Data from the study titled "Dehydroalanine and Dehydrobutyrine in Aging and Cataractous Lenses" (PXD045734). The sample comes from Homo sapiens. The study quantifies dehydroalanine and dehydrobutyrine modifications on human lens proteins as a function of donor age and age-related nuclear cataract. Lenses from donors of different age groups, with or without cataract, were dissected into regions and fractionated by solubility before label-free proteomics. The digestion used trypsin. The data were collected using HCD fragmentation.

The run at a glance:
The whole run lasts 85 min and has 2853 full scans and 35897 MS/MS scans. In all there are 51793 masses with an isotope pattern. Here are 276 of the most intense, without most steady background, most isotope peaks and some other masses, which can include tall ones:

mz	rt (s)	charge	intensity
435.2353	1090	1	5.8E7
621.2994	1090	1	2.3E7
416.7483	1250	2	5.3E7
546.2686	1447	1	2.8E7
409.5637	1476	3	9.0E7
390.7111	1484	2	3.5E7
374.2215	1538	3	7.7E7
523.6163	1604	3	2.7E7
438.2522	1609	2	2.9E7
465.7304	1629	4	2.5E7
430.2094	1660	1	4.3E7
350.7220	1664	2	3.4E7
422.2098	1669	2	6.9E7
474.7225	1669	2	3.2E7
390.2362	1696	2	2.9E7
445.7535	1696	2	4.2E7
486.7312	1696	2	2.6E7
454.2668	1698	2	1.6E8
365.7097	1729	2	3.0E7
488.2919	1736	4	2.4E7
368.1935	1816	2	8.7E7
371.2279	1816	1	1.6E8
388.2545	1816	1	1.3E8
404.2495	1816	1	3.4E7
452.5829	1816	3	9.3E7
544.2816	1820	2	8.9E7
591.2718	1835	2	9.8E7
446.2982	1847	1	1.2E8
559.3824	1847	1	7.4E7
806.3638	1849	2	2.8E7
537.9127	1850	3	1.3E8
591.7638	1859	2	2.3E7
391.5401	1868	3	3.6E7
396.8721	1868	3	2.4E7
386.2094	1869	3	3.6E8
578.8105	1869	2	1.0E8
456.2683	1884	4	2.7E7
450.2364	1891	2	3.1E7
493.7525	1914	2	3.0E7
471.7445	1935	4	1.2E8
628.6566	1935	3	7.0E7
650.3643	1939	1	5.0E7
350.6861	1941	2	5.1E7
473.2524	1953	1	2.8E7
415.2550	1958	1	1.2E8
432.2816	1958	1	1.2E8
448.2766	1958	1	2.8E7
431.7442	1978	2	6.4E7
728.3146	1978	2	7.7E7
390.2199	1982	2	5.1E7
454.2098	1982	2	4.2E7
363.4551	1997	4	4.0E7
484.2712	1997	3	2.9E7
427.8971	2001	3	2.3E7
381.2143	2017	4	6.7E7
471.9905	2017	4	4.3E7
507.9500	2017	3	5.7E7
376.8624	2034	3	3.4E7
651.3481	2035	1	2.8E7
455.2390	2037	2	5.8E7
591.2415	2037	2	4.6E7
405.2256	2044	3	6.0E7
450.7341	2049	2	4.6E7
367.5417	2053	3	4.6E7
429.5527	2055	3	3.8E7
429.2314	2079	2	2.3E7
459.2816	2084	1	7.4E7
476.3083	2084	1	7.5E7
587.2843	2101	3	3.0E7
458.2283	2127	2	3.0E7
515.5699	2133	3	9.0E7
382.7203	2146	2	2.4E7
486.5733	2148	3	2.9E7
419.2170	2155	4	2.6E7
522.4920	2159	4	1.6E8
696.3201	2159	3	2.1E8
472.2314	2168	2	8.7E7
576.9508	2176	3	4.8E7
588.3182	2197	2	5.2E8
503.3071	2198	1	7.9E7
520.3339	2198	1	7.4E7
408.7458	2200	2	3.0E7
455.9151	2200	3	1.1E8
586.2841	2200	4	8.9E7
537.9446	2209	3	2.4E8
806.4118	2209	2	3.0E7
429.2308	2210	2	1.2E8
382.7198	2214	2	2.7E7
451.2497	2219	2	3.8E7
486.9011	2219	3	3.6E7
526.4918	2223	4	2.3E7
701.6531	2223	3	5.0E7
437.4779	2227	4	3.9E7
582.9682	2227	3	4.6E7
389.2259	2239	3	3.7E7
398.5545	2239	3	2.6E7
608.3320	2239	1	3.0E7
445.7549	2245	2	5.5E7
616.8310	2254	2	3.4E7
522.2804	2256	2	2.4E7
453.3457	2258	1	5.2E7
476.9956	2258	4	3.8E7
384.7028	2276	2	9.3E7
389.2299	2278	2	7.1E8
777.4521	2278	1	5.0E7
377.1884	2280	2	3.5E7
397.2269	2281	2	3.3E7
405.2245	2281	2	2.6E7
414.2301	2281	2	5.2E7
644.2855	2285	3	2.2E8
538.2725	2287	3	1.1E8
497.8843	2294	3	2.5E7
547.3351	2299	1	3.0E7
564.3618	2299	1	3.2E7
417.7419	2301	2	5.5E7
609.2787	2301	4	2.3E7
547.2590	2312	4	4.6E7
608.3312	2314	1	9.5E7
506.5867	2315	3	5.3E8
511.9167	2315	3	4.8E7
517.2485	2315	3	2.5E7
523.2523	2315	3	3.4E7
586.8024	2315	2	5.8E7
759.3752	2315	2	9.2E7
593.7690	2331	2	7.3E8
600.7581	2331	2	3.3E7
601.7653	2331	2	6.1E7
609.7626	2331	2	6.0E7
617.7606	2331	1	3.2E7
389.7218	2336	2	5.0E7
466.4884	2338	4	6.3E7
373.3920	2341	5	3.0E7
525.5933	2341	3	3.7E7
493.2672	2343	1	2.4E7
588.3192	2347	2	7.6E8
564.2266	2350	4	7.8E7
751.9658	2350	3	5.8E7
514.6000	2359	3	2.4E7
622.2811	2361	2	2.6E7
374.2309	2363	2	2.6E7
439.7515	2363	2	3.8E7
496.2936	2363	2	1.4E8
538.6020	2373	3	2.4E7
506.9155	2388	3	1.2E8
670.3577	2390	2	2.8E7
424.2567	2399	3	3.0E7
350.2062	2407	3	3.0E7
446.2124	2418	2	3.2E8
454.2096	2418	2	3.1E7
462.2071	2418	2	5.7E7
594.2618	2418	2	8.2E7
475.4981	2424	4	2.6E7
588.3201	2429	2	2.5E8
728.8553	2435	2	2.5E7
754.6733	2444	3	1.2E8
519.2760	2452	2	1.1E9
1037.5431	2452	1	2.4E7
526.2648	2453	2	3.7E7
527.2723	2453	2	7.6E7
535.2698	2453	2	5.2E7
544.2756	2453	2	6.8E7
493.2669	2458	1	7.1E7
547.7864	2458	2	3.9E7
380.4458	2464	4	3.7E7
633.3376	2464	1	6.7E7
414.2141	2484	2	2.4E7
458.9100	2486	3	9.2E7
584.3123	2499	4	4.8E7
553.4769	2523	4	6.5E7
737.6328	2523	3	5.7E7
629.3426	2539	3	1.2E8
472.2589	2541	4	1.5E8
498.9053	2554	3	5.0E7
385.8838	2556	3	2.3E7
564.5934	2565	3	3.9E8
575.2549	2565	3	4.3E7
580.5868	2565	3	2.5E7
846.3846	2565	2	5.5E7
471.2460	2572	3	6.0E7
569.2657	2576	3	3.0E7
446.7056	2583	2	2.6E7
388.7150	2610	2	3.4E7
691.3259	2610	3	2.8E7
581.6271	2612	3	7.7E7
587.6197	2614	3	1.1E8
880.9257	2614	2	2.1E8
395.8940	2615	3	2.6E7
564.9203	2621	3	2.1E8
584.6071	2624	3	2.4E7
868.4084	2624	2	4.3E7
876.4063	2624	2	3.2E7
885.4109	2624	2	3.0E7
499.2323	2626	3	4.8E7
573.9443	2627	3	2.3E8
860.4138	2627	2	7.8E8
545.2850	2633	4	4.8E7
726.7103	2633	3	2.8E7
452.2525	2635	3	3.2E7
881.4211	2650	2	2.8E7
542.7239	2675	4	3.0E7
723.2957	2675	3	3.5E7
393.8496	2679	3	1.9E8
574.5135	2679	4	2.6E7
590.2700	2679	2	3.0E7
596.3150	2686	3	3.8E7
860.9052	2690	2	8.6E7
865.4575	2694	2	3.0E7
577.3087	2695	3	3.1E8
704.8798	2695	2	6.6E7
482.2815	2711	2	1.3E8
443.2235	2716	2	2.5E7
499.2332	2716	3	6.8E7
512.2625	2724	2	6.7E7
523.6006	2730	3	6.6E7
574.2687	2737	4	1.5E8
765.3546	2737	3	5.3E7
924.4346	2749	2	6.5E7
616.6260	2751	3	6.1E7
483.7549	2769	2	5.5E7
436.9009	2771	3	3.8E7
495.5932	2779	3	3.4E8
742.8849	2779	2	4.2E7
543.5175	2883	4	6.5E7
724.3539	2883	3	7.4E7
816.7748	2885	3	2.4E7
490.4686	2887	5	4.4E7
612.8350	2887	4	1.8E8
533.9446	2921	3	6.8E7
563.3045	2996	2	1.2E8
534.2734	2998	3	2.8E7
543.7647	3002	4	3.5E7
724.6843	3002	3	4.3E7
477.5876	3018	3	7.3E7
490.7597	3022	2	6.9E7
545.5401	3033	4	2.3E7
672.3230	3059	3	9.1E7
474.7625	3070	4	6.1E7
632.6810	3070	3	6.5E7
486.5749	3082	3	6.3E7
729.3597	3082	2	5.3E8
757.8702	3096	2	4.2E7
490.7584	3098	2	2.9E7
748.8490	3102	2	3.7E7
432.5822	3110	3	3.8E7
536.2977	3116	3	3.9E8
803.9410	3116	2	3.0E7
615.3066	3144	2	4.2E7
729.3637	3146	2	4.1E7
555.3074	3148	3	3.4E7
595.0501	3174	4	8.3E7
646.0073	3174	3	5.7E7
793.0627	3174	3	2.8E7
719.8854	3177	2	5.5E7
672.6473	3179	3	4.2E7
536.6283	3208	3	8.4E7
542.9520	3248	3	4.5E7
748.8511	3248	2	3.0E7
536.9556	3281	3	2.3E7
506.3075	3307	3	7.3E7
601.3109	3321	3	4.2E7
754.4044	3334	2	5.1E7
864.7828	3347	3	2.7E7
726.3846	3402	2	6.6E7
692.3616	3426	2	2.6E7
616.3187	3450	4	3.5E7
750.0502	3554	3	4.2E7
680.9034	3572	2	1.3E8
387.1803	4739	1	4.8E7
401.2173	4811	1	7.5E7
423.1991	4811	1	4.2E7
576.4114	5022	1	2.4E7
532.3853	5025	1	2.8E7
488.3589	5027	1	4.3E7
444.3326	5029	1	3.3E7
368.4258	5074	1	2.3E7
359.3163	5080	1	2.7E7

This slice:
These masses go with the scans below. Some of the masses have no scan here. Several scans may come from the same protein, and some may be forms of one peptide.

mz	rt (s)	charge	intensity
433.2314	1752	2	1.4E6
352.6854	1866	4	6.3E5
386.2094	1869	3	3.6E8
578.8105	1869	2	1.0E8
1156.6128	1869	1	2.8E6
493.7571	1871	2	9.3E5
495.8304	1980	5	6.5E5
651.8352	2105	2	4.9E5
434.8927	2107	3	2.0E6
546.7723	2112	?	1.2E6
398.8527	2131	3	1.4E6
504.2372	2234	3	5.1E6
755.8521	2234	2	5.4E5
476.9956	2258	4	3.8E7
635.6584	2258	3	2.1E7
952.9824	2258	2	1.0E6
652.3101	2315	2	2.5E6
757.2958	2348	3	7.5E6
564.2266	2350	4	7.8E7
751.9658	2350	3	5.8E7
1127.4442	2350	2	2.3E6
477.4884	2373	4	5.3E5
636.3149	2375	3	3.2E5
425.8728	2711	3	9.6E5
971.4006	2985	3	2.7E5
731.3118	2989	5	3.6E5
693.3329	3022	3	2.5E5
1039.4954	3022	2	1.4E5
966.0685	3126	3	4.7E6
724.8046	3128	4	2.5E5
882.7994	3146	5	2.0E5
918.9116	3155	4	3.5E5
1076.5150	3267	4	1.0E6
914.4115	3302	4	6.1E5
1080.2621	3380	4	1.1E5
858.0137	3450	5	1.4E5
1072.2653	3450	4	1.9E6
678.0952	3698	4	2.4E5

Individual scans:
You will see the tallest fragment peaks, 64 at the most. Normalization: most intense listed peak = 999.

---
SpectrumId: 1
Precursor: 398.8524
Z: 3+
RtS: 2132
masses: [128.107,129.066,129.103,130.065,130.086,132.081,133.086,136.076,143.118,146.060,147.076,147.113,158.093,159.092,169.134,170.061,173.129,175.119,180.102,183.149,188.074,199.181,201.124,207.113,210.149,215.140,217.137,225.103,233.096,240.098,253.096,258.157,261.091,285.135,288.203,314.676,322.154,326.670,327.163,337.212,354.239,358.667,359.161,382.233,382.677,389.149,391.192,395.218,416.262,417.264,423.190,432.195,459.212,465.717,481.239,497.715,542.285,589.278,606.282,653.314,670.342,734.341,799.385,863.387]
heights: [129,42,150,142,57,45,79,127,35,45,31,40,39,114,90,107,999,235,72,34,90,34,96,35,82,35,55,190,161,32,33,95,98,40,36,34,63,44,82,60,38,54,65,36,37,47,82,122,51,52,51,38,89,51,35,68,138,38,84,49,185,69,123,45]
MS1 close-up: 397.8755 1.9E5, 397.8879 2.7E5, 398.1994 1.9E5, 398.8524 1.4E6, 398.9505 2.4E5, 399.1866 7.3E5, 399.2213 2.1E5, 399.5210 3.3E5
Possible peptides:
#1 SIMEQFHM[Oxidation]R | 98%
From: Gamma-crystallin S (CRYGS, P22914)
Assignments: {"158.093": "y1-17", "173.129": "a2", "175.119": "y1", "201.124": "b2", "258.157": "y2-64", "322.154": "y2", "359.161": "y5-17(2+)", "389.149": "internal MEQ", "395.218": "y3-64", "423.190": "y6-18(2+)", "432.195": "y6(2+)", "459.212": "y3", "465.717": "y7-64(2+)", "497.715": "y7(2+)", "542.285": "y4-64", "606.282": "y4", "670.342": "y5-64", "734.341": "y5", "799.385": "y6-64", "863.387": "y6"}

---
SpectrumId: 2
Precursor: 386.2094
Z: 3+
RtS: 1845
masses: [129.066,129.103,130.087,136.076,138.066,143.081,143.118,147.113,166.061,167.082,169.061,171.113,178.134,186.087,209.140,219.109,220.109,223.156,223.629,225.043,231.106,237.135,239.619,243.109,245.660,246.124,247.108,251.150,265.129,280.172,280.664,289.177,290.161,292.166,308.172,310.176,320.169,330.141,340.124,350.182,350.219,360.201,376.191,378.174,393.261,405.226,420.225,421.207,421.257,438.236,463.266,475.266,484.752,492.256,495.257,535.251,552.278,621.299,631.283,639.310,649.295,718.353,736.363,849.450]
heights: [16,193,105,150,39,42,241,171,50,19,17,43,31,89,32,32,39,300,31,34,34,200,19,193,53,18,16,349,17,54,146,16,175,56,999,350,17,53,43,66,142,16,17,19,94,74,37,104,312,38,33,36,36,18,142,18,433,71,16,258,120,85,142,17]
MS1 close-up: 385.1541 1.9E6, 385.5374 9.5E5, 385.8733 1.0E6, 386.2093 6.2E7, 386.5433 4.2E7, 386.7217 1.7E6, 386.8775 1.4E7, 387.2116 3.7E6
Possible peptides:
#1 AVHLPSGGQYK | 99%
From: Gamma-crystallin S (CRYGS, P22914)
Assignments: {"129.103": "y1-18", "130.087": "y1-17", "136.076": "imm(Y)", "143.118": "a2", "147.113": "y1", "171.113": "b2", "186.087": "internal GQ", "209.140": "internal VH-28", "223.156": "internal HL-28", "237.135": "internal VH", "239.619": "y4-17(2+)", "243.109": "internal GGQ", "251.150": "internal HL", "290.161": "b3-18", "292.166": "y2-18", "308.172": "b3", "310.176": "y2", "330.141": "internal SGGQ", "350.219": "internal VHL", "393.261": "a4", "420.225": "y3-18", "421.207": "y3-17", "421.257": "b4", "438.236": "y3", "484.752": "y9-18(2+)", "495.257": "y4", "535.251": "y5-17", "552.278": "y5", "621.299": "y6-18", "639.310": "y6", "718.353": "y7-18", "736.363": "y7", "849.450": "y8"}

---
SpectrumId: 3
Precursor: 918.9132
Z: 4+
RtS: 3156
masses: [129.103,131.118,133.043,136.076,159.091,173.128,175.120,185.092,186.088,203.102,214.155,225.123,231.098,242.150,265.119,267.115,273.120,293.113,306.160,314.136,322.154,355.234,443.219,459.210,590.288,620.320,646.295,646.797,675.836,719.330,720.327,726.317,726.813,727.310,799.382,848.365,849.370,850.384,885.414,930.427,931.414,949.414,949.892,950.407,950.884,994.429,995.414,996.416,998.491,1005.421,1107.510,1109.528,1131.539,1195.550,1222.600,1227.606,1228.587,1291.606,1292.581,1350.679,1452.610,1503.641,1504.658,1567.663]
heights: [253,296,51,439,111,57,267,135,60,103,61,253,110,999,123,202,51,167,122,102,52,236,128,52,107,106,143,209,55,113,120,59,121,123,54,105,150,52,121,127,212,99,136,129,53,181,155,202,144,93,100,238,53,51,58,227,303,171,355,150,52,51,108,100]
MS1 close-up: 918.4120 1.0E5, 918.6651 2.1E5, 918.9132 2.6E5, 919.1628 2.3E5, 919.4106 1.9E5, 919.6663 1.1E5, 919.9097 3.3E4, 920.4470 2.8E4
Possible peptides:
#1 IQIFEKGDFSGQMYETTEDC[Carbamidomethyl]PSIM[Oxidation]EQFHMR via the M+2 peak | 90%
From: Gamma-crystallin S (CRYGS, P22914)
Assignments: {"133.043": "imm(C(cam))", "136.076": "imm(Y)", "175.120": "y1", "214.155": "a2", "225.123": "b2-17", "242.150": "b2", "273.120": "internal SGQ", "306.160": "y2", "355.234": "b3", "443.219": "y3", "590.288": "y4", "646.295": "y10(2+)", "646.797": "y10(2+) 13C", "675.836": "b12(2+)", "726.317": "y11(2+)", "726.813": "y11(2+) 13C", "727.310": "y11(2+) 13C2", "848.365": "y13(2+)", "930.427": "y7-64", "949.414": "y15(2+)", "994.429": "y7", "1005.421": "y16-17(2+)", "1107.510": "y8", "1222.600": "b11", "1291.606": "y10", "1350.679": "b12"}

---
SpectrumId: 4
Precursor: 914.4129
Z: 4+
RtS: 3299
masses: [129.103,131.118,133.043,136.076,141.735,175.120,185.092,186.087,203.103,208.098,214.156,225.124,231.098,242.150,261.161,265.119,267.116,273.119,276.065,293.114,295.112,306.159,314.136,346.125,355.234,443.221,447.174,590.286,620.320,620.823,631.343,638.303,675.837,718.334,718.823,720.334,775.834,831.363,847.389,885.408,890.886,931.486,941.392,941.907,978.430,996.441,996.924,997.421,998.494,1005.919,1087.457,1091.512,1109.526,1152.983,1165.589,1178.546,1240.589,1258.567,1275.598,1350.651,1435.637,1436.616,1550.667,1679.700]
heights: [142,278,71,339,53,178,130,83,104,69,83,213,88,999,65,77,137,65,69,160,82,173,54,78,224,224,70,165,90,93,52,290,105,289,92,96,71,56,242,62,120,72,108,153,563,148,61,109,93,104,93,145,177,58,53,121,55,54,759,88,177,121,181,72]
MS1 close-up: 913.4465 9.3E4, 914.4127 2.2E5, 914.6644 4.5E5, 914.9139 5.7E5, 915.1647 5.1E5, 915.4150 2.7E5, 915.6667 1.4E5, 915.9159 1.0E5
Possible peptides:
#1 IQIFEKGDFSGQMYETTEDC[Carbamidomethyl]PSIMEQFHMR | 99%
From: Gamma-crystallin S (CRYGS, P22914)
Assignments: {"133.043": "imm(C(cam))", "136.076": "imm(Y)", "175.120": "y1", "185.092": "internal PS", "186.087": "internal GQ", "203.103": "internal TT", "214.156": "a2", "225.124": "b2-17", "231.098": "internal ET", "242.150": "b2", "261.161": "internal IF", "265.119": "internal YE-28", "267.116": "internal MY-28", "273.119": "internal SGQ", "276.065": "internal DC[Carbamidomethyl]", "293.114": "internal YE", "295.112": "internal MY", "306.159": "y2", "346.125": "internal TED", "355.234": "b3", "443.221": "y3", "447.174": "internal TTED", "590.286": "y4", "631.343": "b5", "638.303": "y10(2+)", "675.837": "b12(2+)", "718.334": "y5", "775.834": "y12(2+)", "847.389": "y6", "890.886": "y14(2+)", "931.486": "b8", "941.392": "y15(2+)", "978.430": "y7", "996.924": "y16-18(2+)", "997.421": "y16-17(2+)", "1005.919": "y16(2+)", "1087.457": "y17(2+)", "1091.512": "y8", "1152.983": "y18(2+)", "1165.589": "b10", "1178.546": "y9", "1258.567": "y10-17", "1275.598": "y10", "1350.651": "b12", "1435.637": "y11", "1550.667": "y12", "1679.700": "y13"}

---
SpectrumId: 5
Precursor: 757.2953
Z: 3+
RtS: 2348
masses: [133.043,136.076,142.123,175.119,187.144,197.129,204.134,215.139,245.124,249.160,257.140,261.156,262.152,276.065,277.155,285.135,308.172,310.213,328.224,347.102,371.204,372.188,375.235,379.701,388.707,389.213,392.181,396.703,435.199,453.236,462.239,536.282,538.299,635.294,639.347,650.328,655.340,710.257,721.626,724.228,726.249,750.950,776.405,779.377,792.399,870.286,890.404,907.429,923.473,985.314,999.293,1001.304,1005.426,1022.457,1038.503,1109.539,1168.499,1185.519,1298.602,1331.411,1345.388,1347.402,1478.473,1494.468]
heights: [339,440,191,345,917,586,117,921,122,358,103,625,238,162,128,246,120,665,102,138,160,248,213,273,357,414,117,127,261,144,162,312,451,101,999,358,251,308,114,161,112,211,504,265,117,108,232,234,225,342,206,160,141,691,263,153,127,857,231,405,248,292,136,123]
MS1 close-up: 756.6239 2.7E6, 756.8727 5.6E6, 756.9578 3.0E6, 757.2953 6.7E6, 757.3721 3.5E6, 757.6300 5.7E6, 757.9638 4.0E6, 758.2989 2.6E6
Possible peptides: no reliable match

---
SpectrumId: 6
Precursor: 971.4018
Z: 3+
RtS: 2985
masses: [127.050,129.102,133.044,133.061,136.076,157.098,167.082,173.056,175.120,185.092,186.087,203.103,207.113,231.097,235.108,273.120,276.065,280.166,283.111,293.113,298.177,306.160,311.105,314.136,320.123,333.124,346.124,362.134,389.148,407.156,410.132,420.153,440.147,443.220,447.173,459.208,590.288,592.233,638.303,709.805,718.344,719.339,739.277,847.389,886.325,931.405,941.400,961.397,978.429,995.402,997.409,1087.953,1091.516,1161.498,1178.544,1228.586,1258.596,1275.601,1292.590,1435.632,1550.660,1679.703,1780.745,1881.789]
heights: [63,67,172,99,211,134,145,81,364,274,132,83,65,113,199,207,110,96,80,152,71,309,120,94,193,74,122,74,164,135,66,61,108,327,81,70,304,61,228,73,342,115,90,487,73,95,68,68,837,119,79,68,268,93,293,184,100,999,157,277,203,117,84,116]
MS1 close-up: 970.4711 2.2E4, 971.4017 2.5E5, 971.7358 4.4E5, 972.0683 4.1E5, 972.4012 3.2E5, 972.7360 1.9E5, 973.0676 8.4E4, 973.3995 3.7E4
Relative to scan 4, this peptide measures about 742.44 Da lighter. Shared peaks include that scan's y8, y9, y10, y10(2+), y11, y12, y13 and y15(2+).
Possible peptides:
#1 GDFSGQM[Oxidation]YETTEDC[Carbamidomethyl]PSIMEQFHMR | 99%
From: Gamma-crystallin S (CRYGS, P22914)
Assignments: {"133.044": "imm(C(cam))", "136.076": "imm(Y)", "157.098": "internal PS-28", "167.082": "internal PS-18", "173.056": "b2", "175.120": "y1", "185.092": "internal PS", "186.087": "internal GQ", "203.103": "internal TT", "207.113": "internal FS-28", "231.097": "internal ET", "235.108": "internal FS", "273.120": "internal SGQ", "276.065": "internal DC[Carbamidomethyl]", "280.166": "internal PSI-18", "283.111": "internal M[Oxidation]Y-28", "293.113": "internal YE", "298.177": "internal PSI", "306.160": "y2", "311.105": "internal M[Oxidation]Y", "320.123": "b3", "333.124": "internal GQM[Oxidation]", "346.124": "internal TED", "389.148": "b4-18", "407.156": "b4", "420.153": "internal SGQM[Oxidation]", "440.147": "internal M[Oxidation]YE", "443.220": "y3", "447.173": "internal TTED", "590.288": "y4", "592.233": "b6", "638.303": "y10(2+)", "709.805": "y11-17(2+)", "718.344": "y5", "739.277": "b7", "847.389": "y6", "941.400": "y15(2+)", "961.397": "y7-17", "978.429": "y7", "997.409": "y16-17(2+)", "1091.516": "y8", "1178.544": "y9", "1275.601": "y10", "1435.632": "y11", "1550.660": "y12", "1679.703": "y13", "1780.745": "y14", "1881.789": "y15"}

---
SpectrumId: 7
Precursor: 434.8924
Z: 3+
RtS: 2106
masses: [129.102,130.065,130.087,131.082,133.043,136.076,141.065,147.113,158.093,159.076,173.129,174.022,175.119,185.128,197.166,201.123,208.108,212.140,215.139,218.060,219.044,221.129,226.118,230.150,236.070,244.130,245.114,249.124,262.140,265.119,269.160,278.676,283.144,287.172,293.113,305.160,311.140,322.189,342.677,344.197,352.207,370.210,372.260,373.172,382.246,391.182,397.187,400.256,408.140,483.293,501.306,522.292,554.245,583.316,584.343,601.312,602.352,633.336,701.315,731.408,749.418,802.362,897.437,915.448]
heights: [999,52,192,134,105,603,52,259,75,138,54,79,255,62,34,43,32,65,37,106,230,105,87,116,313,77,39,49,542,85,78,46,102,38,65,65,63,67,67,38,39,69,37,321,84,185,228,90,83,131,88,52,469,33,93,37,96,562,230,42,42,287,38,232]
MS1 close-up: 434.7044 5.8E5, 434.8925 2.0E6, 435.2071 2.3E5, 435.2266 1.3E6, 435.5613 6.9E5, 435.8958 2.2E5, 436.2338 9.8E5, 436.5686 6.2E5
Possible peptides:
#1 TGTKITFYEDK | 99%
From: Gamma-crystallin S (CRYGS, P22914)
Assignments: {"129.102": "y1-18", "130.087": "y1-17", "131.082": "a2", "136.076": "imm(Y)", "141.065": "b2-18", "147.113": "y1", "159.076": "b2", "212.140": "internal TK-18", "215.139": "internal IT", "221.129": "internal TF-28", "230.150": "internal TK", "244.130": "y2-18", "245.114": "y2-17", "249.124": "internal TF", "262.140": "y2", "265.119": "internal YE-28", "269.160": "internal GTK-18", "283.144": "internal FY-28", "287.172": "internal GTK", "293.113": "internal YE", "311.140": "internal FY", "370.210": "b4-18", "373.172": "y3-18", "391.182": "y3", "400.256": "internal GTKI", "408.140": "internal YED", "483.293": "b5-18", "501.306": "b5", "554.245": "y4", "584.343": "b6-18", "601.312": "y10(2+)", "602.352": "b6", "701.315": "y5", "731.408": "b7-18", "749.418": "b7", "802.362": "y6", "897.437": "y7-18", "915.448": "y7"}

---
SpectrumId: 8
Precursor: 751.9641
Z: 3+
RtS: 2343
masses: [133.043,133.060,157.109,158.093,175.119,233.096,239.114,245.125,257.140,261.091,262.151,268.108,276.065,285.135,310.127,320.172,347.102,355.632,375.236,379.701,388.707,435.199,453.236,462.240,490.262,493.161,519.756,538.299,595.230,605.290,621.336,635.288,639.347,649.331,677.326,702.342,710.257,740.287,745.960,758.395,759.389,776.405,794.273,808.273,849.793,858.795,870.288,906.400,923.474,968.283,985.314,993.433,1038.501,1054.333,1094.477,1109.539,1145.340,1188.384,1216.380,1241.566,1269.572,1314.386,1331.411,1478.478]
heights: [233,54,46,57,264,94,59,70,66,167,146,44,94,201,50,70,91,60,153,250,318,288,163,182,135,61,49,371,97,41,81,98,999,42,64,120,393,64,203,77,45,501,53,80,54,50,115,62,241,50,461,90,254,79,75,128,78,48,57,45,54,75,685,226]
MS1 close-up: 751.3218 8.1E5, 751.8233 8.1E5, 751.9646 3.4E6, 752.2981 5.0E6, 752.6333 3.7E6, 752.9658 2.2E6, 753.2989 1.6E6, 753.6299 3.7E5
Possible peptides:
#1 RYDC[Carbamidomethyl]DC[Carbamidomethyl]DC[Carbamidomethyl]ADFHTYLSR | 99%
From: Gamma-crystallin S (CRYGS, P22914)
Assignments: {"133.043": "imm(C(cam))", "157.109": "y1-18", "158.093": "y1-17", "175.119": "y1", "239.114": "internal HT", "245.125": "y2-17", "257.140": "internal FH-28", "262.151": "y2", "276.065": "internal DC[Carbamidomethyl]", "285.135": "internal FH", "320.172": "b2", "347.102": "internal DC[Carbamidomethyl]A", "355.632": "b5(2+)", "375.236": "y3", "379.701": "y6-18(2+)", "388.707": "y6(2+)", "435.199": "b3", "453.236": "y7-18(2+)", "462.240": "y7(2+)", "493.161": "b7(2+)", "519.756": "y8(2+)", "538.299": "y4", "595.230": "b4", "621.336": "y5-18", "635.288": "y10(2+)", "639.347": "y5", "710.257": "b5", "745.960": "precursor-18(3+)", "758.395": "y6-18", "776.405": "y6", "808.273": "b12(2+)", "849.793": "b13-18(2+)", "858.795": "b13(2+)", "870.288": "b6", "923.474": "y7", "968.283": "b7-17", "985.314": "b7", "1038.501": "y8", "1109.539": "y9", "1145.340": "b8", "1188.384": "a9", "1216.380": "b9", "1269.572": "y10", "1314.386": "b10-17", "1331.411": "b10", "1478.478": "b11"}

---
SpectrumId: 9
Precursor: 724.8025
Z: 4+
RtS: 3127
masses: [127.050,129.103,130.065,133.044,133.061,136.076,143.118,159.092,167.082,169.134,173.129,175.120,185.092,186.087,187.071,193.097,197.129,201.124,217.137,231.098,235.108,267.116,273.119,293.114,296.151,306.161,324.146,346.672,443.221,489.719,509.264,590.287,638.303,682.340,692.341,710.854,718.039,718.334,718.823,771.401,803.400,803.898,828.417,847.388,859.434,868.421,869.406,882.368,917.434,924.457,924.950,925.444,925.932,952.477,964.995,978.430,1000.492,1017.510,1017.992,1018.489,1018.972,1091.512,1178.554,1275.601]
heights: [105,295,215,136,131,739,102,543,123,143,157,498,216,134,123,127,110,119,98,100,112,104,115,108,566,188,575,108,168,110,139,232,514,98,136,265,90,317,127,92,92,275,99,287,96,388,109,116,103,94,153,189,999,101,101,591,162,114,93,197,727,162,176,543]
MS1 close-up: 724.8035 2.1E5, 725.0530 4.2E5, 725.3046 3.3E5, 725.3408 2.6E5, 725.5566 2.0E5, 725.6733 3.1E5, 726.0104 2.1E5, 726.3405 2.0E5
Relative to scan 6, the neutral mass is about 16.00 Da lighter. Recurring here: that scan's y3, y4, y6, y7, y8, y9, y10 and y10(2+).
Possible peptides:
#1 GDFSGQMYETTEDC[Carbamidomethyl]PSIMEQFHMR | 90%
From: Gamma-crystallin S (CRYGS, P22914)
Assignments: {"133.044": "imm(C(cam))", "136.076": "imm(Y)", "175.120": "y1", "273.119": "internal SGQ", "306.161": "y2", "443.221": "y3", "489.719": "y7(2+)", "590.287": "y4", "638.303": "y10(2+)", "847.388": "y6", "882.368": "y14-17(2+)", "978.430": "y7", "1091.512": "y8", "1178.554": "y9", "1275.601": "y10"}

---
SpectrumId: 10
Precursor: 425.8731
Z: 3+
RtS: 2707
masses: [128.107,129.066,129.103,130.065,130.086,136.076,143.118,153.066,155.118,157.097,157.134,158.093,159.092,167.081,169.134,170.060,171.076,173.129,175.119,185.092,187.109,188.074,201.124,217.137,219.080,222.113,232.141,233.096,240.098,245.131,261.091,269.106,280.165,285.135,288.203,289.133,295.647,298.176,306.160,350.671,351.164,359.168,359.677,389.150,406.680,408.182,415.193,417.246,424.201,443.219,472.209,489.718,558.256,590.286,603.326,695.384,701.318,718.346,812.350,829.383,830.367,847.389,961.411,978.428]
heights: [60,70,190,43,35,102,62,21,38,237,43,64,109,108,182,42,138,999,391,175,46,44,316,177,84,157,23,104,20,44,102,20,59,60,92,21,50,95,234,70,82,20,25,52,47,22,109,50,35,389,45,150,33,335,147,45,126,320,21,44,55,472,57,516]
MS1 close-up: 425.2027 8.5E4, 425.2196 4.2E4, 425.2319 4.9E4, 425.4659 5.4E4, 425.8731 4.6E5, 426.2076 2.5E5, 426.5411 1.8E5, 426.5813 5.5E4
Against scan 9, this peptide measures about 1620.58 Da lighter. Shared peaks include scan 9's y1, y2, y3, y4, y6, y7 and y7(2+).
Possible peptides:
#1 PSIMEQFHMR | 99%
From: Gamma-crystallin S (CRYGS, P22914)
Assignments: {"157.097": "a2", "158.093": "y1-17", "167.081": "b2-18", "173.129": "internal SI-28", "175.119": "y1", "185.092": "b2", "201.124": "internal SI", "217.137": "internal IM-28", "222.113": "y3(2+)", "233.096": "internal ME-28", "245.131": "internal IM", "261.091": "internal ME", "269.106": "internal HM", "280.165": "b3-18", "285.135": "internal FH", "289.133": "y2-17", "295.647": "y4(2+)", "298.176": "b3", "306.160": "y2", "351.164": "y5-17(2+)", "359.677": "y5(2+)", "389.150": "internal MEQ", "415.193": "y6-18(2+)", "424.201": "y6(2+)", "443.219": "y3", "489.718": "y7(2+)", "558.256": "b5", "590.286": "y4", "701.318": "y5-17", "718.346": "y5", "829.383": "y6-18", "830.367": "y6-17", "847.389": "y6", "961.411": "y7-17", "978.428": "y7"}

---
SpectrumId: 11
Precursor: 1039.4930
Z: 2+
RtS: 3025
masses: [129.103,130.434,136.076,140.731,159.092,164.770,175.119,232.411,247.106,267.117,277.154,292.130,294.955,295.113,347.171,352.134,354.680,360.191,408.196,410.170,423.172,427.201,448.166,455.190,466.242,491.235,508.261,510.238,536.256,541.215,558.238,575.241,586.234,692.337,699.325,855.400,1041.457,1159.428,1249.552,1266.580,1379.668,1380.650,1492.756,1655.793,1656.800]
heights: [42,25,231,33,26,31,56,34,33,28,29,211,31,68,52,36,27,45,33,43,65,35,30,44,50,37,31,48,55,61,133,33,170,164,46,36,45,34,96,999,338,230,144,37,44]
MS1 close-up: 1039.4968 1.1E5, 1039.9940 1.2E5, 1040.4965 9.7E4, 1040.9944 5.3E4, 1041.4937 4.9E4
Possible peptides:
#1 AGYMYILPQGEYPEYQR | 99%
From: Gamma-crystallin S (CRYGS, P22914)
Assignments: {"136.076": "imm(Y)", "175.119": "y1", "267.117": "internal YM-28", "277.154": "internal YI", "292.130": "b3", "295.113": "internal YM", "352.134": "internal GYM", "408.196": "internal MYI", "423.172": "b4", "466.242": "y3", "558.238": "a5", "586.234": "b5", "692.337": "y5", "699.325": "b6", "855.400": "y6", "1041.457": "y8", "1249.552": "y10-17", "1266.580": "y10", "1379.668": "y11", "1492.756": "y12", "1655.793": "y13", "1656.800": "y13 13C"}

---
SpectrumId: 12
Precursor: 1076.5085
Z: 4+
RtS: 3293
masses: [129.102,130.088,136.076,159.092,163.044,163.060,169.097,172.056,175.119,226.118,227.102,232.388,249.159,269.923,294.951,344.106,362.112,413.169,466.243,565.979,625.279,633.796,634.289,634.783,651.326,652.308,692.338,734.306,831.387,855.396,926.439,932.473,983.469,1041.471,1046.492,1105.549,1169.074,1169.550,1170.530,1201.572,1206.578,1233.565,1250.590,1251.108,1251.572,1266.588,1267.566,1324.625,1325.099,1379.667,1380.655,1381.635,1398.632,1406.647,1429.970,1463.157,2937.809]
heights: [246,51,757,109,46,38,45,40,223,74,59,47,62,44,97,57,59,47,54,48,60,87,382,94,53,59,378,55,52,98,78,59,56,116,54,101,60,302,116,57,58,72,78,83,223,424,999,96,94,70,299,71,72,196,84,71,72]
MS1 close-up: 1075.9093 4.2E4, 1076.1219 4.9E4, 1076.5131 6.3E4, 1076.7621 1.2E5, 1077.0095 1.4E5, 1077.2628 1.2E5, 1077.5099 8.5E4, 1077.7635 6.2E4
Possible peptides:
#1 C[Carbamidomethyl]NSIKVEGGTWAVYERPNFAGYM[Oxidation]YILPQ[Deamidated]GEYPEYQR | 35%
#2 something unlisted | 65%
From: Gamma-crystallin S (CRYGS, P22914), if the peptide is right
Assignments: {"136.076": "imm(Y)", "159.092": "imm(W)", "175.119": "y1", "227.102": "internal PQ[Deamidated]", "344.106": "b3-18", "362.112": "b3", "413.169": "internal PQ[Deamidated]GE", "466.243": "y3", "625.279": "y10-18(2+)", "634.289": "y10(2+)", "652.308": "b12(2+)", "692.338": "y5", "831.387": "b7", "855.396": "y6", "1041.471": "y8", "1046.492": "b10", "1169.074": "b21(2+)", "1169.550": "y19-18(2+)", "1250.590": "b22(2+)", "1267.566": "y10", "1380.655": "y11", "1381.635": "y35(3+)"}

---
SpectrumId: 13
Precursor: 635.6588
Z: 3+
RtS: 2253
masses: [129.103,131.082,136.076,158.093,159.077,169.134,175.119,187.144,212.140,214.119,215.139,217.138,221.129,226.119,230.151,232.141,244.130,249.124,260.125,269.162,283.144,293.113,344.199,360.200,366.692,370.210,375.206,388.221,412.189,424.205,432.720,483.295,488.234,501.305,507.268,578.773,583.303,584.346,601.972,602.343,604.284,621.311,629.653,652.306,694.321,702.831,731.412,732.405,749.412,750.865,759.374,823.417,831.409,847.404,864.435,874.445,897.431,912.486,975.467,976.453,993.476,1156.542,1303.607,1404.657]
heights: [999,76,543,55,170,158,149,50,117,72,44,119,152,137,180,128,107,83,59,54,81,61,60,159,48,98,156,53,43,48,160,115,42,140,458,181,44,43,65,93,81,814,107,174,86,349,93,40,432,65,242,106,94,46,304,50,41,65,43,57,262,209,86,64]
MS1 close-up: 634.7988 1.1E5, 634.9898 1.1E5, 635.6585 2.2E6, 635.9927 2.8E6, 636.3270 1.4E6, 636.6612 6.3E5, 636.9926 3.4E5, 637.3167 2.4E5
Against scan 7, the neutral mass is about 602.30 Da heavier. Recurring here: scan 7's b2 and b5. Shifted by that mass: that scan's y2 to 864.435 (y7 here), y3 to 993.476 (y8 here), y5 to 1303.607 (y10 here), y6 to 1404.657 (y11 here).
Possible peptides:
#1 TGTKITFYEDKNFQGR | 99%
From: Gamma-crystallin S (CRYGS, P22914)
Assignments: {"131.082": "a2", "136.076": "imm(Y)", "158.093": "y1-17", "159.077": "b2", "175.119": "y1", "187.144": "internal IT-28", "212.140": "internal TK-18", "215.139": "internal IT", "221.129": "internal TF-28", "230.151": "internal TK", "232.141": "y2", "244.130": "internal DK", "249.124": "internal TF", "260.125": "b3", "293.113": "internal YE", "360.200": "y3", "366.692": "y6-17(2+)", "370.210": "b4-18", "388.221": "b4", "412.189": "internal TFY", "424.205": "y7-17(2+)", "432.720": "y7(2+)", "483.295": "b5-18", "488.234": "y8-18(2+)", "501.305": "b5", "507.268": "y4", "584.346": "b6-18", "601.972": "y15(3+)", "604.284": "y5-17", "621.311": "y5", "629.653": "precursor-18(3+)", "652.306": "y10(2+)", "694.321": "y11-17(2+)", "702.831": "y11(2+)", "731.412": "b7-18", "750.865": "y12-17(2+)", "759.374": "y12(2+)", "823.417": "y13(2+)", "847.404": "y7-17", "864.435": "y7", "912.486": "b8", "975.467": "y8-18", "976.453": "y8-17", "993.476": "y8", "1303.607": "y10", "1404.657": "y11"}

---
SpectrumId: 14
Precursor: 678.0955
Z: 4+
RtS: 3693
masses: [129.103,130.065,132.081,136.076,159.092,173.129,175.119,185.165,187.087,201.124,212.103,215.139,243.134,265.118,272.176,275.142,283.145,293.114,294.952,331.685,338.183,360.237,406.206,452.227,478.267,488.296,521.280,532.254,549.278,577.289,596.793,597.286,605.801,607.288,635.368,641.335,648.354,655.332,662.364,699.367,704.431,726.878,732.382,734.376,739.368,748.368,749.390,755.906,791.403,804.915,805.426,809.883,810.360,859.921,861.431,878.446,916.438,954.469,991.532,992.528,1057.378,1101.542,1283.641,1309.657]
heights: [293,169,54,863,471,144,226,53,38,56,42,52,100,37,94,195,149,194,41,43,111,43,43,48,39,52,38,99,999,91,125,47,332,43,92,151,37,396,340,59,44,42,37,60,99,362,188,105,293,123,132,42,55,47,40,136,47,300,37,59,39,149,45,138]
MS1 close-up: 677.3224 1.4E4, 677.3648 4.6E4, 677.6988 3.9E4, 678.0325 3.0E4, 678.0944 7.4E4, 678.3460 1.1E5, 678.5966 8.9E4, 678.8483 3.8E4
Possible peptides:
#1 EIHSC[Carbamidomethyl]K[Carbamidomethyl]VLEGVWIFYELPNYR | 30%
#2 EIH[Carbamidomethyl]SC[Carbamidomethyl]KVLEGVWIFYELPNYR | 20%
#3 EIHSC[Carbamidomethyl]KVLE[Carbamidomethyl]GVWIFYELPNYR | 10%
#4 [Carbamidomethyl]-EIHSC[Carbamidomethyl]KVLEGVWIFYELPNYR | 5%
#5 something unlisted | 35%
From: Gamma-crystallin S (CRYGS, P22914), if the peptide is right
Assignments (first sequence): {"136.076": "imm(Y)", "159.092": "imm(W)", "175.119": "y1", "212.103": "internal PN", "215.139": "a2", "243.134": "b2", "265.118": "internal YE-28", "275.142": "y4(2+)", "293.114": "internal YE", "331.685": "y5(2+)", "338.183": "y2", "452.227": "y3", "532.254": "y4-17", "549.278": "y4", "577.289": "b9(2+)", "596.793": "b10-18(2+)", "597.286": "b10-17(2+)", "605.801": "b10(2+)", "655.332": "b11(2+)", "662.364": "y5", "739.368": "b12-18(2+)", "748.368": "b12(2+)", "791.403": "y6", "804.915": "b13(2+)", "878.446": "b14(2+)", "954.469": "y7", "1101.542": "y8", "1309.657": "b11"}

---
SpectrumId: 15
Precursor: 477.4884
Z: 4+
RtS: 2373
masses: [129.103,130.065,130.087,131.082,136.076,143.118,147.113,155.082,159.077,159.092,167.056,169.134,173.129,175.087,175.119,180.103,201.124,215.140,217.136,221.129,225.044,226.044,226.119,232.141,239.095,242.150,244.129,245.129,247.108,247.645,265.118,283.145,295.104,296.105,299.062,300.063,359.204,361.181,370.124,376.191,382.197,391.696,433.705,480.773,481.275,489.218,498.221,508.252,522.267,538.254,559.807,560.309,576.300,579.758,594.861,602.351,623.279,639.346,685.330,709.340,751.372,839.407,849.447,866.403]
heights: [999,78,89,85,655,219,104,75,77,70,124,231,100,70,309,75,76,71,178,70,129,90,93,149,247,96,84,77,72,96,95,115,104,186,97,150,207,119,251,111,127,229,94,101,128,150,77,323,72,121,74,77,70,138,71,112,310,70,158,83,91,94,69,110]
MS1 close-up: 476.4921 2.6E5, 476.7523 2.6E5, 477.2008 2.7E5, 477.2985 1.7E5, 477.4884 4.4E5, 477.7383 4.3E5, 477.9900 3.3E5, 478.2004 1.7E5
Relative to scan 13, this peptide measures about 1.97 Da heavier. Recurring here: that scan's b2, y1 and y2. Shifted by that mass, divided by the ion's charge: that scan's y5 to 623.279, y7 to 866.403, y7(2+) to 433.705.
Possible peptides:
#1 TGTKITFYEDKN[Deamidated]FQ[Deamidated]GR | 99%
From: Gamma-crystallin S (CRYGS, P22914)
Assignments: {"131.082": "a2", "136.076": "imm(Y)", "159.077": "b2", "175.119": "y1", "232.141": "y2", "242.150": "b5-18(2+)", "361.181": "y3", "376.191": "y6(2+)", "433.705": "y7(2+)", "489.218": "y8-18(2+)", "498.221": "y8(2+)", "508.252": "y4", "579.758": "y9(2+)", "602.351": "b6", "623.279": "y5", "751.372": "y6", "866.403": "y7"}

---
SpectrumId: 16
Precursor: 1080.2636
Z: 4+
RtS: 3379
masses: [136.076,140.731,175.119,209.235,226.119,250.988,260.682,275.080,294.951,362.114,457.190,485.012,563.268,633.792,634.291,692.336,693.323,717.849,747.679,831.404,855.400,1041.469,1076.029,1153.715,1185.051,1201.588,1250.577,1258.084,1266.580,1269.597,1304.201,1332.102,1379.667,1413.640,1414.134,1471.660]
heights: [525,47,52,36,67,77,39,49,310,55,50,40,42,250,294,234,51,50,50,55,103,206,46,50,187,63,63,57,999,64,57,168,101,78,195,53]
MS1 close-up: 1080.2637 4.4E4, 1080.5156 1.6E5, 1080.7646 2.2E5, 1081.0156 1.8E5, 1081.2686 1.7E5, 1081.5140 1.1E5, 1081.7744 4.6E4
Possible peptides:
#1 C[Carbamidomethyl]NSIKVEGGTW[Dioxidation]AVYERPNFAGYMYILPQGEYPEYQR | 30%
#2 something unlisted | 70%
From: Gamma-crystallin S (CRYGS, P22914), if the peptide is right
Assignments: {"136.076": "imm(Y)", "175.119": "y1", "226.119": "internal PQ", "275.080": "b2", "362.114": "b3", "457.190": "b4-18", "633.792": "y10(2+)", "634.291": "y10(2+) 13C", "692.336": "y5", "747.679": "b19(3+)", "831.404": "b7", "855.400": "y6", "1041.469": "y8", "1185.051": "b21(2+)", "1258.084": "b22-17(2+)", "1266.580": "y10", "1332.102": "b23(2+)", "1379.667": "y11", "1413.640": "b24(2+)", "1414.134": "b24(2+) 13C"}

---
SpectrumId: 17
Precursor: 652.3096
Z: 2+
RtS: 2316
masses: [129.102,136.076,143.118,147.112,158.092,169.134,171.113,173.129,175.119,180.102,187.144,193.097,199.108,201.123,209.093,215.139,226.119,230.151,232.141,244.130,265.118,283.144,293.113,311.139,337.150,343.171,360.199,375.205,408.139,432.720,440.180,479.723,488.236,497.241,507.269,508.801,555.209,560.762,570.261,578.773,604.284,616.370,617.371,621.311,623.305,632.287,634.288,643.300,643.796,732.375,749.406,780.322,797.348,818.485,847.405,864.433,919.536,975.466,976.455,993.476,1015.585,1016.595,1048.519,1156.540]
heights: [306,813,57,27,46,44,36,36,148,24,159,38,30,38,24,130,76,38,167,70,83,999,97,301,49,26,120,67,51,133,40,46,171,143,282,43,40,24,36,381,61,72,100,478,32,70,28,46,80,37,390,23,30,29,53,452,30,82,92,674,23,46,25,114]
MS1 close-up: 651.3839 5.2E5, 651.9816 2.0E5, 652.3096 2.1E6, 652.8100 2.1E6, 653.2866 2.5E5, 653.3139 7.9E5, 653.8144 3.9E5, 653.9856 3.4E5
Against scan 13, this peptide measures about 601.35 Da lighter. Shared peaks include scan 13's y1, y2, y3, y4, y5, y7, y7(2+) and y8. Shifted by that mass: that scan's b8 to 311.139 (b2 here).
Possible peptides:
#1 FYEDKNFQGR | 99%
From: Gamma-crystallin S (CRYGS, P22914)
Assignments: {"136.076": "imm(Y)", "158.092": "y1-17", "175.119": "y1", "232.141": "y2", "244.130": "internal DK", "265.118": "internal YE-28", "283.144": "a2", "293.113": "internal YE", "311.139": "b2", "343.171": "y3-17", "360.199": "y3", "375.205": "y6(2+)", "408.139": "internal YED", "432.720": "y7(2+)", "440.180": "b3", "488.236": "y8-18(2+)", "497.241": "y8(2+)", "507.269": "y4", "555.209": "b4", "570.261": "y9-17(2+)", "578.773": "y9(2+)", "604.284": "y5-17", "621.311": "y5", "643.300": "precursor-18(2+)", "643.796": "precursor-17(2+)", "732.375": "y6-17", "749.406": "y6", "780.322": "b6-17", "797.348": "b6", "847.405": "y7-17", "864.433": "y7", "975.466": "y8-18", "976.455": "y8-17", "993.476": "y8", "1156.540": "y9"}

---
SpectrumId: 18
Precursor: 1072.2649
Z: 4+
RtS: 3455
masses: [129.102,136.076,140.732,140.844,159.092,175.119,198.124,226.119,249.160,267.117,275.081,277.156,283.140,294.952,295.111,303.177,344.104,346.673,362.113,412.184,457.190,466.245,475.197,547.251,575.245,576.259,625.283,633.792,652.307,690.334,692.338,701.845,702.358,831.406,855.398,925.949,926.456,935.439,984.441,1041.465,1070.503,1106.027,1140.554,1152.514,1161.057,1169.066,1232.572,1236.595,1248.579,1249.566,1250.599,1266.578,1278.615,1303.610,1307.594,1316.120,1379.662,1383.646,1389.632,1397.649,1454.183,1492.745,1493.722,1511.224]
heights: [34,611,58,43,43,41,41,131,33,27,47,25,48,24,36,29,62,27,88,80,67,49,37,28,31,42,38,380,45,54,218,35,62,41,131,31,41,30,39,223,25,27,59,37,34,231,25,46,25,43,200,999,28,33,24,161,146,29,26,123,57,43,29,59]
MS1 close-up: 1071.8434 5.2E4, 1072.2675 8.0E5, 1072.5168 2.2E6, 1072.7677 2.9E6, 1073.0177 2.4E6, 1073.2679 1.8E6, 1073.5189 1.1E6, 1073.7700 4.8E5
Compared with scan 11, the neutral mass is about 2208.06 Da heavier. Recurring here: scan 11's y1, y3, y5, y6, y8, y10, y11 and y12.
Possible peptides:
#1 C[Carbamidomethyl]NSIKVEGGTWAVYERPNFAGYMYILPQGEYPEYQR | 99%
From: Gamma-crystallin S (CRYGS, P22914)
Assignments: {"136.076": "imm(Y)", "159.092": "imm(W)", "175.119": "y1", "198.124": "internal PQ-28", "226.119": "internal PQ", "249.160": "internal YI-28", "267.117": "internal YM-28", "275.081": "b2", "277.156": "internal YI", "283.140": "internal PQG", "295.111": "internal YM", "303.177": "y2", "344.104": "b3-18", "346.673": "y5(2+)", "362.113": "b3", "412.184": "internal PQGE", "457.190": "b4-18", "466.245": "y3", "475.197": "b4", "575.245": "internal PQGEY", "576.259": "y9-18(2+)", "625.283": "y10-17(2+)", "633.792": "y10(2+)", "652.307": "b12(2+)", "690.334": "y11(2+)", "692.338": "y5", "701.845": "b13(2+)", "702.358": "b6", "831.406": "b7", "855.398": "y6", "925.949": "b16(2+)", "926.456": "b16(2+) 13C", "984.441": "y7", "1041.465": "y8", "1140.554": "b20(2+)", "1169.066": "b21(2+)", "1232.572": "b11", "1248.579": "y10-18", "1250.599": "b22(2+)", "1266.578": "y10", "1303.610": "b12", "1307.594": "b23-17(2+)", "1316.120": "b23(2+)", "1379.662": "y11", "1397.649": "b24(2+)", "1454.183": "b25(2+)", "1492.745": "y12"}

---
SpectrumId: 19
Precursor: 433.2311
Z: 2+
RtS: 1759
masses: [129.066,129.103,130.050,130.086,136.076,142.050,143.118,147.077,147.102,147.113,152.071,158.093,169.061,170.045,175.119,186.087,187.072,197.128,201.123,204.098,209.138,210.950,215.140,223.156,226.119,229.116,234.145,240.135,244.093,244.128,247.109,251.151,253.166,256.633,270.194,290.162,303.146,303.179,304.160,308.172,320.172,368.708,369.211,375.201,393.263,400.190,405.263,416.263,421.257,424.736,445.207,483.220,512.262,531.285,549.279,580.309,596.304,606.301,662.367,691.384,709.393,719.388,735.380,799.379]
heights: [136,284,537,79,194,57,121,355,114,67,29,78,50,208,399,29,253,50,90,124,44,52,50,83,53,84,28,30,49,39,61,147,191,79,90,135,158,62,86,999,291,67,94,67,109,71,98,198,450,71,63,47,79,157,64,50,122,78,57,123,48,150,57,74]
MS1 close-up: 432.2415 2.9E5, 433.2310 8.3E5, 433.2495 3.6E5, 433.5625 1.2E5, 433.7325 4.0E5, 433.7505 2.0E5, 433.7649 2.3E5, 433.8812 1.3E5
Relative to scan 2, this peptide measures about 291.16 Da lighter. Shared peaks include that scan's b3 and b4. Moved by the same mass: scan 2's y3 to 147.077 (y1 here), y4 to 204.098 (y2 here), y7 to 445.207 (y5 here).
Possible peptides:
#1 AVHLPSGGQ | 98%
From: Gamma-crystallin S (CRYGS, P22914)
Assignments: {"129.066": "y1-18", "130.050": "y1-17", "143.118": "a2", "147.077": "y1", "186.087": "y2-18", "187.072": "y2-17", "204.098": "y2", "244.093": "y3-17", "290.162": "b3-18", "303.179": "b6(2+)", "308.172": "b3", "393.263": "a4", "421.257": "b4", "445.207": "y5", "662.367": "b7", "719.388": "b8"}

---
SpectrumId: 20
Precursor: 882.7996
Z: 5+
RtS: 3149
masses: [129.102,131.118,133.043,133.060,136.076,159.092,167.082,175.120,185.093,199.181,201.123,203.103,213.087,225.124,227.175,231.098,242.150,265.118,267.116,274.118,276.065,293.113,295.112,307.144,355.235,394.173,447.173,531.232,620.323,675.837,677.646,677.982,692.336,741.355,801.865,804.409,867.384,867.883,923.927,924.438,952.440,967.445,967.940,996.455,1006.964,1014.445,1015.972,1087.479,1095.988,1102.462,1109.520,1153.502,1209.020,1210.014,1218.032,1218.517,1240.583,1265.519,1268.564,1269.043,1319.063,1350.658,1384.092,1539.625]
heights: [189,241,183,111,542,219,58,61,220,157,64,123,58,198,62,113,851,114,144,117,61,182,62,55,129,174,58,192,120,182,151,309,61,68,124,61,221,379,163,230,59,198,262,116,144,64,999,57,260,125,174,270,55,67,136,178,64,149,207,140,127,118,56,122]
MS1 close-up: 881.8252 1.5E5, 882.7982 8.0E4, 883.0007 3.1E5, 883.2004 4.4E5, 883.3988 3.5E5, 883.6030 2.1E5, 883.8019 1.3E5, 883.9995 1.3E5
Possible peptides:
#1 IQIFEKGDFSGQMYETTEDC[Carbamidomethyl]PSIMEQ[Deamidated]FHMREIHSC[Carbamidomethyl]K | 40%
#2 something unlisted | 60%
From: Gamma-crystallin S (CRYGS, P22914), if the peptide is right
Assignments: {"129.102": "y1-18", "133.043": "imm(C(cam))", "136.076": "imm(Y)", "167.082": "internal PS-18", "185.093": "internal PS", "201.123": "internal SI", "203.103": "internal TT", "213.087": "internal ET-18", "225.124": "b2-17", "231.098": "internal ET", "242.150": "b2", "265.118": "internal YE-28", "267.116": "internal MY-28", "276.065": "internal DC[Carbamidomethyl]", "293.113": "internal YE", "295.112": "internal MY", "307.144": "y2", "355.235": "b3", "394.173": "y3", "447.173": "internal TTED", "531.232": "y4", "675.837": "b12(2+)", "677.646": "y16(3+)", "677.982": "y16(3+) 13C", "741.355": "b13(2+)", "801.865": "y12(2+)", "867.384": "y13(2+)", "867.883": "y13(2+) 13C", "923.927": "y14(2+)", "967.445": "y15(2+)", "967.940": "y15(2+) 13C", "1006.964": "y16-18(2+)", "1015.972": "y16(2+)", "1087.479": "y17-17(2+)", "1095.988": "y17(2+)", "1153.502": "y18(2+)", "1209.020": "y19-18(2+)", "1218.032": "y19(2+)", "1268.564": "y20(2+)", "1319.063": "y21(2+)", "1350.658": "b12"}

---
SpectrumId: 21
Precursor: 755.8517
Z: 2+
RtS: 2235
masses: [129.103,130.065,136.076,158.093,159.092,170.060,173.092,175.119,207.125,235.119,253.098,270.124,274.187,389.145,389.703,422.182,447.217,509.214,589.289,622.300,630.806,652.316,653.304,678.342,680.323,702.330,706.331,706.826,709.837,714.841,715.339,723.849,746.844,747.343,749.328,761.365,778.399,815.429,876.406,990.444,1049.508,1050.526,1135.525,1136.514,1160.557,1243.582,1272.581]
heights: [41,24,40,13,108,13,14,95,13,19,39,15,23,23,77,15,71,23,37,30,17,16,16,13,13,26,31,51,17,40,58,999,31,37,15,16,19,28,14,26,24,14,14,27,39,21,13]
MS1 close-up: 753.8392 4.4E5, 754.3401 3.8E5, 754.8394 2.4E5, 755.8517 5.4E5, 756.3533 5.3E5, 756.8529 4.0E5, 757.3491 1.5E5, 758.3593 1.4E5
Possible peptides:
#1 WM[Oxidation]GLNDRLSSC[Carbamidomethyl]R | 99%
From: Gamma-crystallin S (CRYGS, P22914)
Assignments: {"158.093": "y1-17", "159.092": "imm(W)", "175.119": "y1", "270.124": "b2-64", "389.703": "y6(2+)", "422.182": "y3", "447.217": "y7(2+)", "509.214": "y4", "589.289": "y10(2+)", "622.300": "y5", "723.849": "precursor-64(2+)", "746.844": "precursor-18(2+)", "747.343": "precursor-17(2+)", "778.399": "y6", "876.406": "y7-17", "990.444": "y8-17", "1160.557": "y10-17", "1272.581": "b11-64"}

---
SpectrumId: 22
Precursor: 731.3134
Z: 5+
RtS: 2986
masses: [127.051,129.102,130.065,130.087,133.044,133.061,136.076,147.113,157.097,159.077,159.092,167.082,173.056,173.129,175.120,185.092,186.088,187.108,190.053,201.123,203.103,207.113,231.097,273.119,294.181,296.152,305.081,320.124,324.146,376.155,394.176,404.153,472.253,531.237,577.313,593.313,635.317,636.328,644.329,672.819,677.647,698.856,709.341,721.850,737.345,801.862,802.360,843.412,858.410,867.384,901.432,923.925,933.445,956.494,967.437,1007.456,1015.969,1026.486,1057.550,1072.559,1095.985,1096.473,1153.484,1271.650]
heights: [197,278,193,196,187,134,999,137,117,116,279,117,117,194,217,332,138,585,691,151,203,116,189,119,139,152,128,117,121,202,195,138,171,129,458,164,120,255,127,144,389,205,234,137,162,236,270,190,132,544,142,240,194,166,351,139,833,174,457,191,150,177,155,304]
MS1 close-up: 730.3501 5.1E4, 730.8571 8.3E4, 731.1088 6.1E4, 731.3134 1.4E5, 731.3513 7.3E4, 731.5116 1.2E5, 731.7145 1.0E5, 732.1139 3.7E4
Possible peptides:
#1 GDFSGQMYETTEDC[Carbamidomethyl]PSIMEQ[Deamidated]FHMREIHSC[Carbamidomethyl]K via the M+1 peak | 90%
From: Gamma-crystallin S (CRYGS, P22914)
Assignments: {"129.102": "y1-18", "130.087": "y1-17", "133.044": "imm(C(cam))", "136.076": "imm(Y)", "147.113": "y1", "173.056": "b2", "273.119": "internal SGQ", "320.124": "b3", "394.176": "y3", "531.237": "y4", "672.819": "y10(2+)", "677.647": "y16(3+)", "737.345": "y11(2+)", "801.862": "y12(2+)", "802.360": "y12(2+) 13C", "867.384": "y13(2+)", "923.925": "y14(2+)", "967.437": "y15(2+)", "1007.456": "y16-17(2+)", "1015.969": "y16(2+)", "1095.985": "y17(2+)", "1153.484": "y18(2+)"}

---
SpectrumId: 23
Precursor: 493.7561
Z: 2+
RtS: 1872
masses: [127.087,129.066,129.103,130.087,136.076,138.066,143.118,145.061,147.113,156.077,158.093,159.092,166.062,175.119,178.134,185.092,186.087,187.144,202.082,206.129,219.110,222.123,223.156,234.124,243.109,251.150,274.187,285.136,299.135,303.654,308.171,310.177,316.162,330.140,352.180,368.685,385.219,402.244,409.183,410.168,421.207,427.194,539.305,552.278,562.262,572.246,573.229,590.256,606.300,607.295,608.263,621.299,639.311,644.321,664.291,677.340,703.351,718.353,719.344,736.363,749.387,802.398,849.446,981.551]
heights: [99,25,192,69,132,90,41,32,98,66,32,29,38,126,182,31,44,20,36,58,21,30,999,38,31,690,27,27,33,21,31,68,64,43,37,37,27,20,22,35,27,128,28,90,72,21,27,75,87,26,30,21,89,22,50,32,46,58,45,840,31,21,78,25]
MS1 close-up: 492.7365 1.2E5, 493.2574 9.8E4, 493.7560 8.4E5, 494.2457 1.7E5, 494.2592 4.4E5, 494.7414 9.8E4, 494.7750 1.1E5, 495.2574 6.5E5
Compared with scan 2, the neutral mass is about 170.11 Da lighter. The two peak together, so the shorter may have broken off the longer in the ion source. Shared peaks include scan 2's y1, y2, y5, y6, y7 and y8. Shifted by that mass: scan 2's b4 to 251.150 (b2 here).
Possible peptides:
#1 HLPSGGQYK | 99%
From: Gamma-crystallin S (CRYGS, P22914)
Assignments: {"129.103": "y1-18", "130.087": "y1-17", "136.076": "imm(Y)", "145.061": "internal SG", "147.113": "y1", "158.093": "internal GQ-28", "185.092": "internal PS", "186.087": "internal GQ", "202.082": "internal SGG", "223.156": "a2", "243.109": "internal GGQ", "251.150": "b2", "299.135": "internal PSGG", "310.177": "y2", "330.140": "internal SGGQ", "368.685": "y7(2+)", "421.207": "y3-17", "427.194": "internal PSGGQ", "552.278": "y5", "590.256": "internal PSGGQY", "621.299": "y6-18", "639.311": "y6", "677.340": "b7", "718.353": "y7-18", "719.344": "y7-17", "736.363": "y7", "849.446": "y8"}

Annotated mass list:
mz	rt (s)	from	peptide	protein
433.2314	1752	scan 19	AVHLPSGGQ	CRYGS
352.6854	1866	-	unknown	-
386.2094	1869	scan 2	AVHLPSGGQYK	CRYGS
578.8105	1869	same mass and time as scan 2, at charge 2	AVHLPSGGQYK	CRYGS
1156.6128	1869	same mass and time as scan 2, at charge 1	AVHLPSGGQYK	CRYGS
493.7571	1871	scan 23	HLPSGGQYK	CRYGS
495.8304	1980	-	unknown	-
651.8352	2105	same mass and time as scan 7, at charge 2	TGTKITFYEDK	CRYGS
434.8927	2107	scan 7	TGTKITFYEDK	CRYGS
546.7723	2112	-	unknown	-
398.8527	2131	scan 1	SIMEQFHM[Oxidation]R	CRYGS
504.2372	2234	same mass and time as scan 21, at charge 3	WM[Oxidation]GLNDRLSSC[Carbamidomethyl]R	CRYGS
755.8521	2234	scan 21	WM[Oxidation]GLNDRLSSC[Carbamidomethyl]R	CRYGS
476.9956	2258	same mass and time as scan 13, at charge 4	TGTKITFYEDKNFQGR	CRYGS
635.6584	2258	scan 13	TGTKITFYEDKNFQGR	CRYGS
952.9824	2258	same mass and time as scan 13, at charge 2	TGTKITFYEDKNFQGR	CRYGS
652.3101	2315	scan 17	FYEDKNFQGR	CRYGS
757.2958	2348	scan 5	unknown	-
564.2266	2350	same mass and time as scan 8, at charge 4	RYDC[Carbamidomethyl]DC[Carbamidomethyl]DC[Carbamidomethyl]ADFHTYLSR	CRYGS
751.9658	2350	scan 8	RYDC[Carbamidomethyl]DC[Carbamidomethyl]DC[Carbamidomethyl]ADFHTYLSR	CRYGS
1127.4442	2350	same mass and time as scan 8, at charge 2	RYDC[Carbamidomethyl]DC[Carbamidomethyl]DC[Carbamidomethyl]ADFHTYLSR	CRYGS
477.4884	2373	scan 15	TGTKITFYEDKN[Deamidated]FQ[Deamidated]GR	CRYGS
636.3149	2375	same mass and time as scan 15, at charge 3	TGTKITFYEDKN[Deamidated]FQ[Deamidated]GR	CRYGS
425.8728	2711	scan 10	PSIMEQFHMR	CRYGS
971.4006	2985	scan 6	GDFSGQM[Oxidation]YETTEDC[Carbamidomethyl]PSIMEQFHMR	CRYGS
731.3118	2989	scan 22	GDFSGQMYETTEDC[Carbamidomethyl]PSIMEQ[Deamidated]FHMREIHSC[Carbamidomethyl]K via the M+1 peak	CRYGS
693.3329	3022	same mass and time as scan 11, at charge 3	AGYMYILPQGEYPEYQR	CRYGS
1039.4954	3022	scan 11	AGYMYILPQGEYPEYQR	CRYGS
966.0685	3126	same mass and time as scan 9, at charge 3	GDFSGQMYETTEDC[Carbamidomethyl]PSIMEQFHMR	CRYGS
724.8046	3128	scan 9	GDFSGQMYETTEDC[Carbamidomethyl]PSIMEQFHMR	CRYGS
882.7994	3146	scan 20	IQIFEKGDFSGQMYETTEDC[Carbamidomethyl]PSIMEQ[Deamidated]FHMREIHSC[Carbamidomethyl]K (only a guess)	CRYGS, if the peptide is right
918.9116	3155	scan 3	IQIFEKGDFSGQMYETTEDC[Carbamidomethyl]PSIM[Oxidation]EQFHMR via the M+2 peak	CRYGS
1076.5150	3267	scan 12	C[Carbamidomethyl]NSIKVEGGTWAVYERPNFAGYM[Oxidation]YILPQ[Deamidated]GEYPEYQR (only a guess)	CRYGS, if the peptide is right
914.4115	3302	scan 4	IQIFEKGDFSGQMYETTEDC[Carbamidomethyl]PSIMEQFHMR	CRYGS
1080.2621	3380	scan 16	C[Carbamidomethyl]NSIKVEGGTW[Dioxidation]AVYERPNFAGYMYILPQGEYPEYQR (only a guess)	CRYGS, if the peptide is right
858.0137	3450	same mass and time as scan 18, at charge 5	C[Carbamidomethyl]NSIKVEGGTWAVYERPNFAGYMYILPQGEYPEYQR	CRYGS
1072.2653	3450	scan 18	C[Carbamidomethyl]NSIKVEGGTWAVYERPNFAGYMYILPQGEYPEYQR	CRYGS
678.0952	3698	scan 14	EIHSC[Carbamidomethyl]K[Carbamidomethyl]VLEGVWIFYELPNYR (only a guess)	CRYGS, if the peptide is right

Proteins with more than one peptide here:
- Scans 1, 2, 3, 4, 6, 7, 8, 9, 10, 11, 13, 15, 17, 18, 19, 21, 22 and 23: 15 peptides of Gamma-crystallin S (CRYGS, P22914). These scans cover residues 4-131 of its 178 residues. Scans 12, 14, 16 and 20 may belong here too.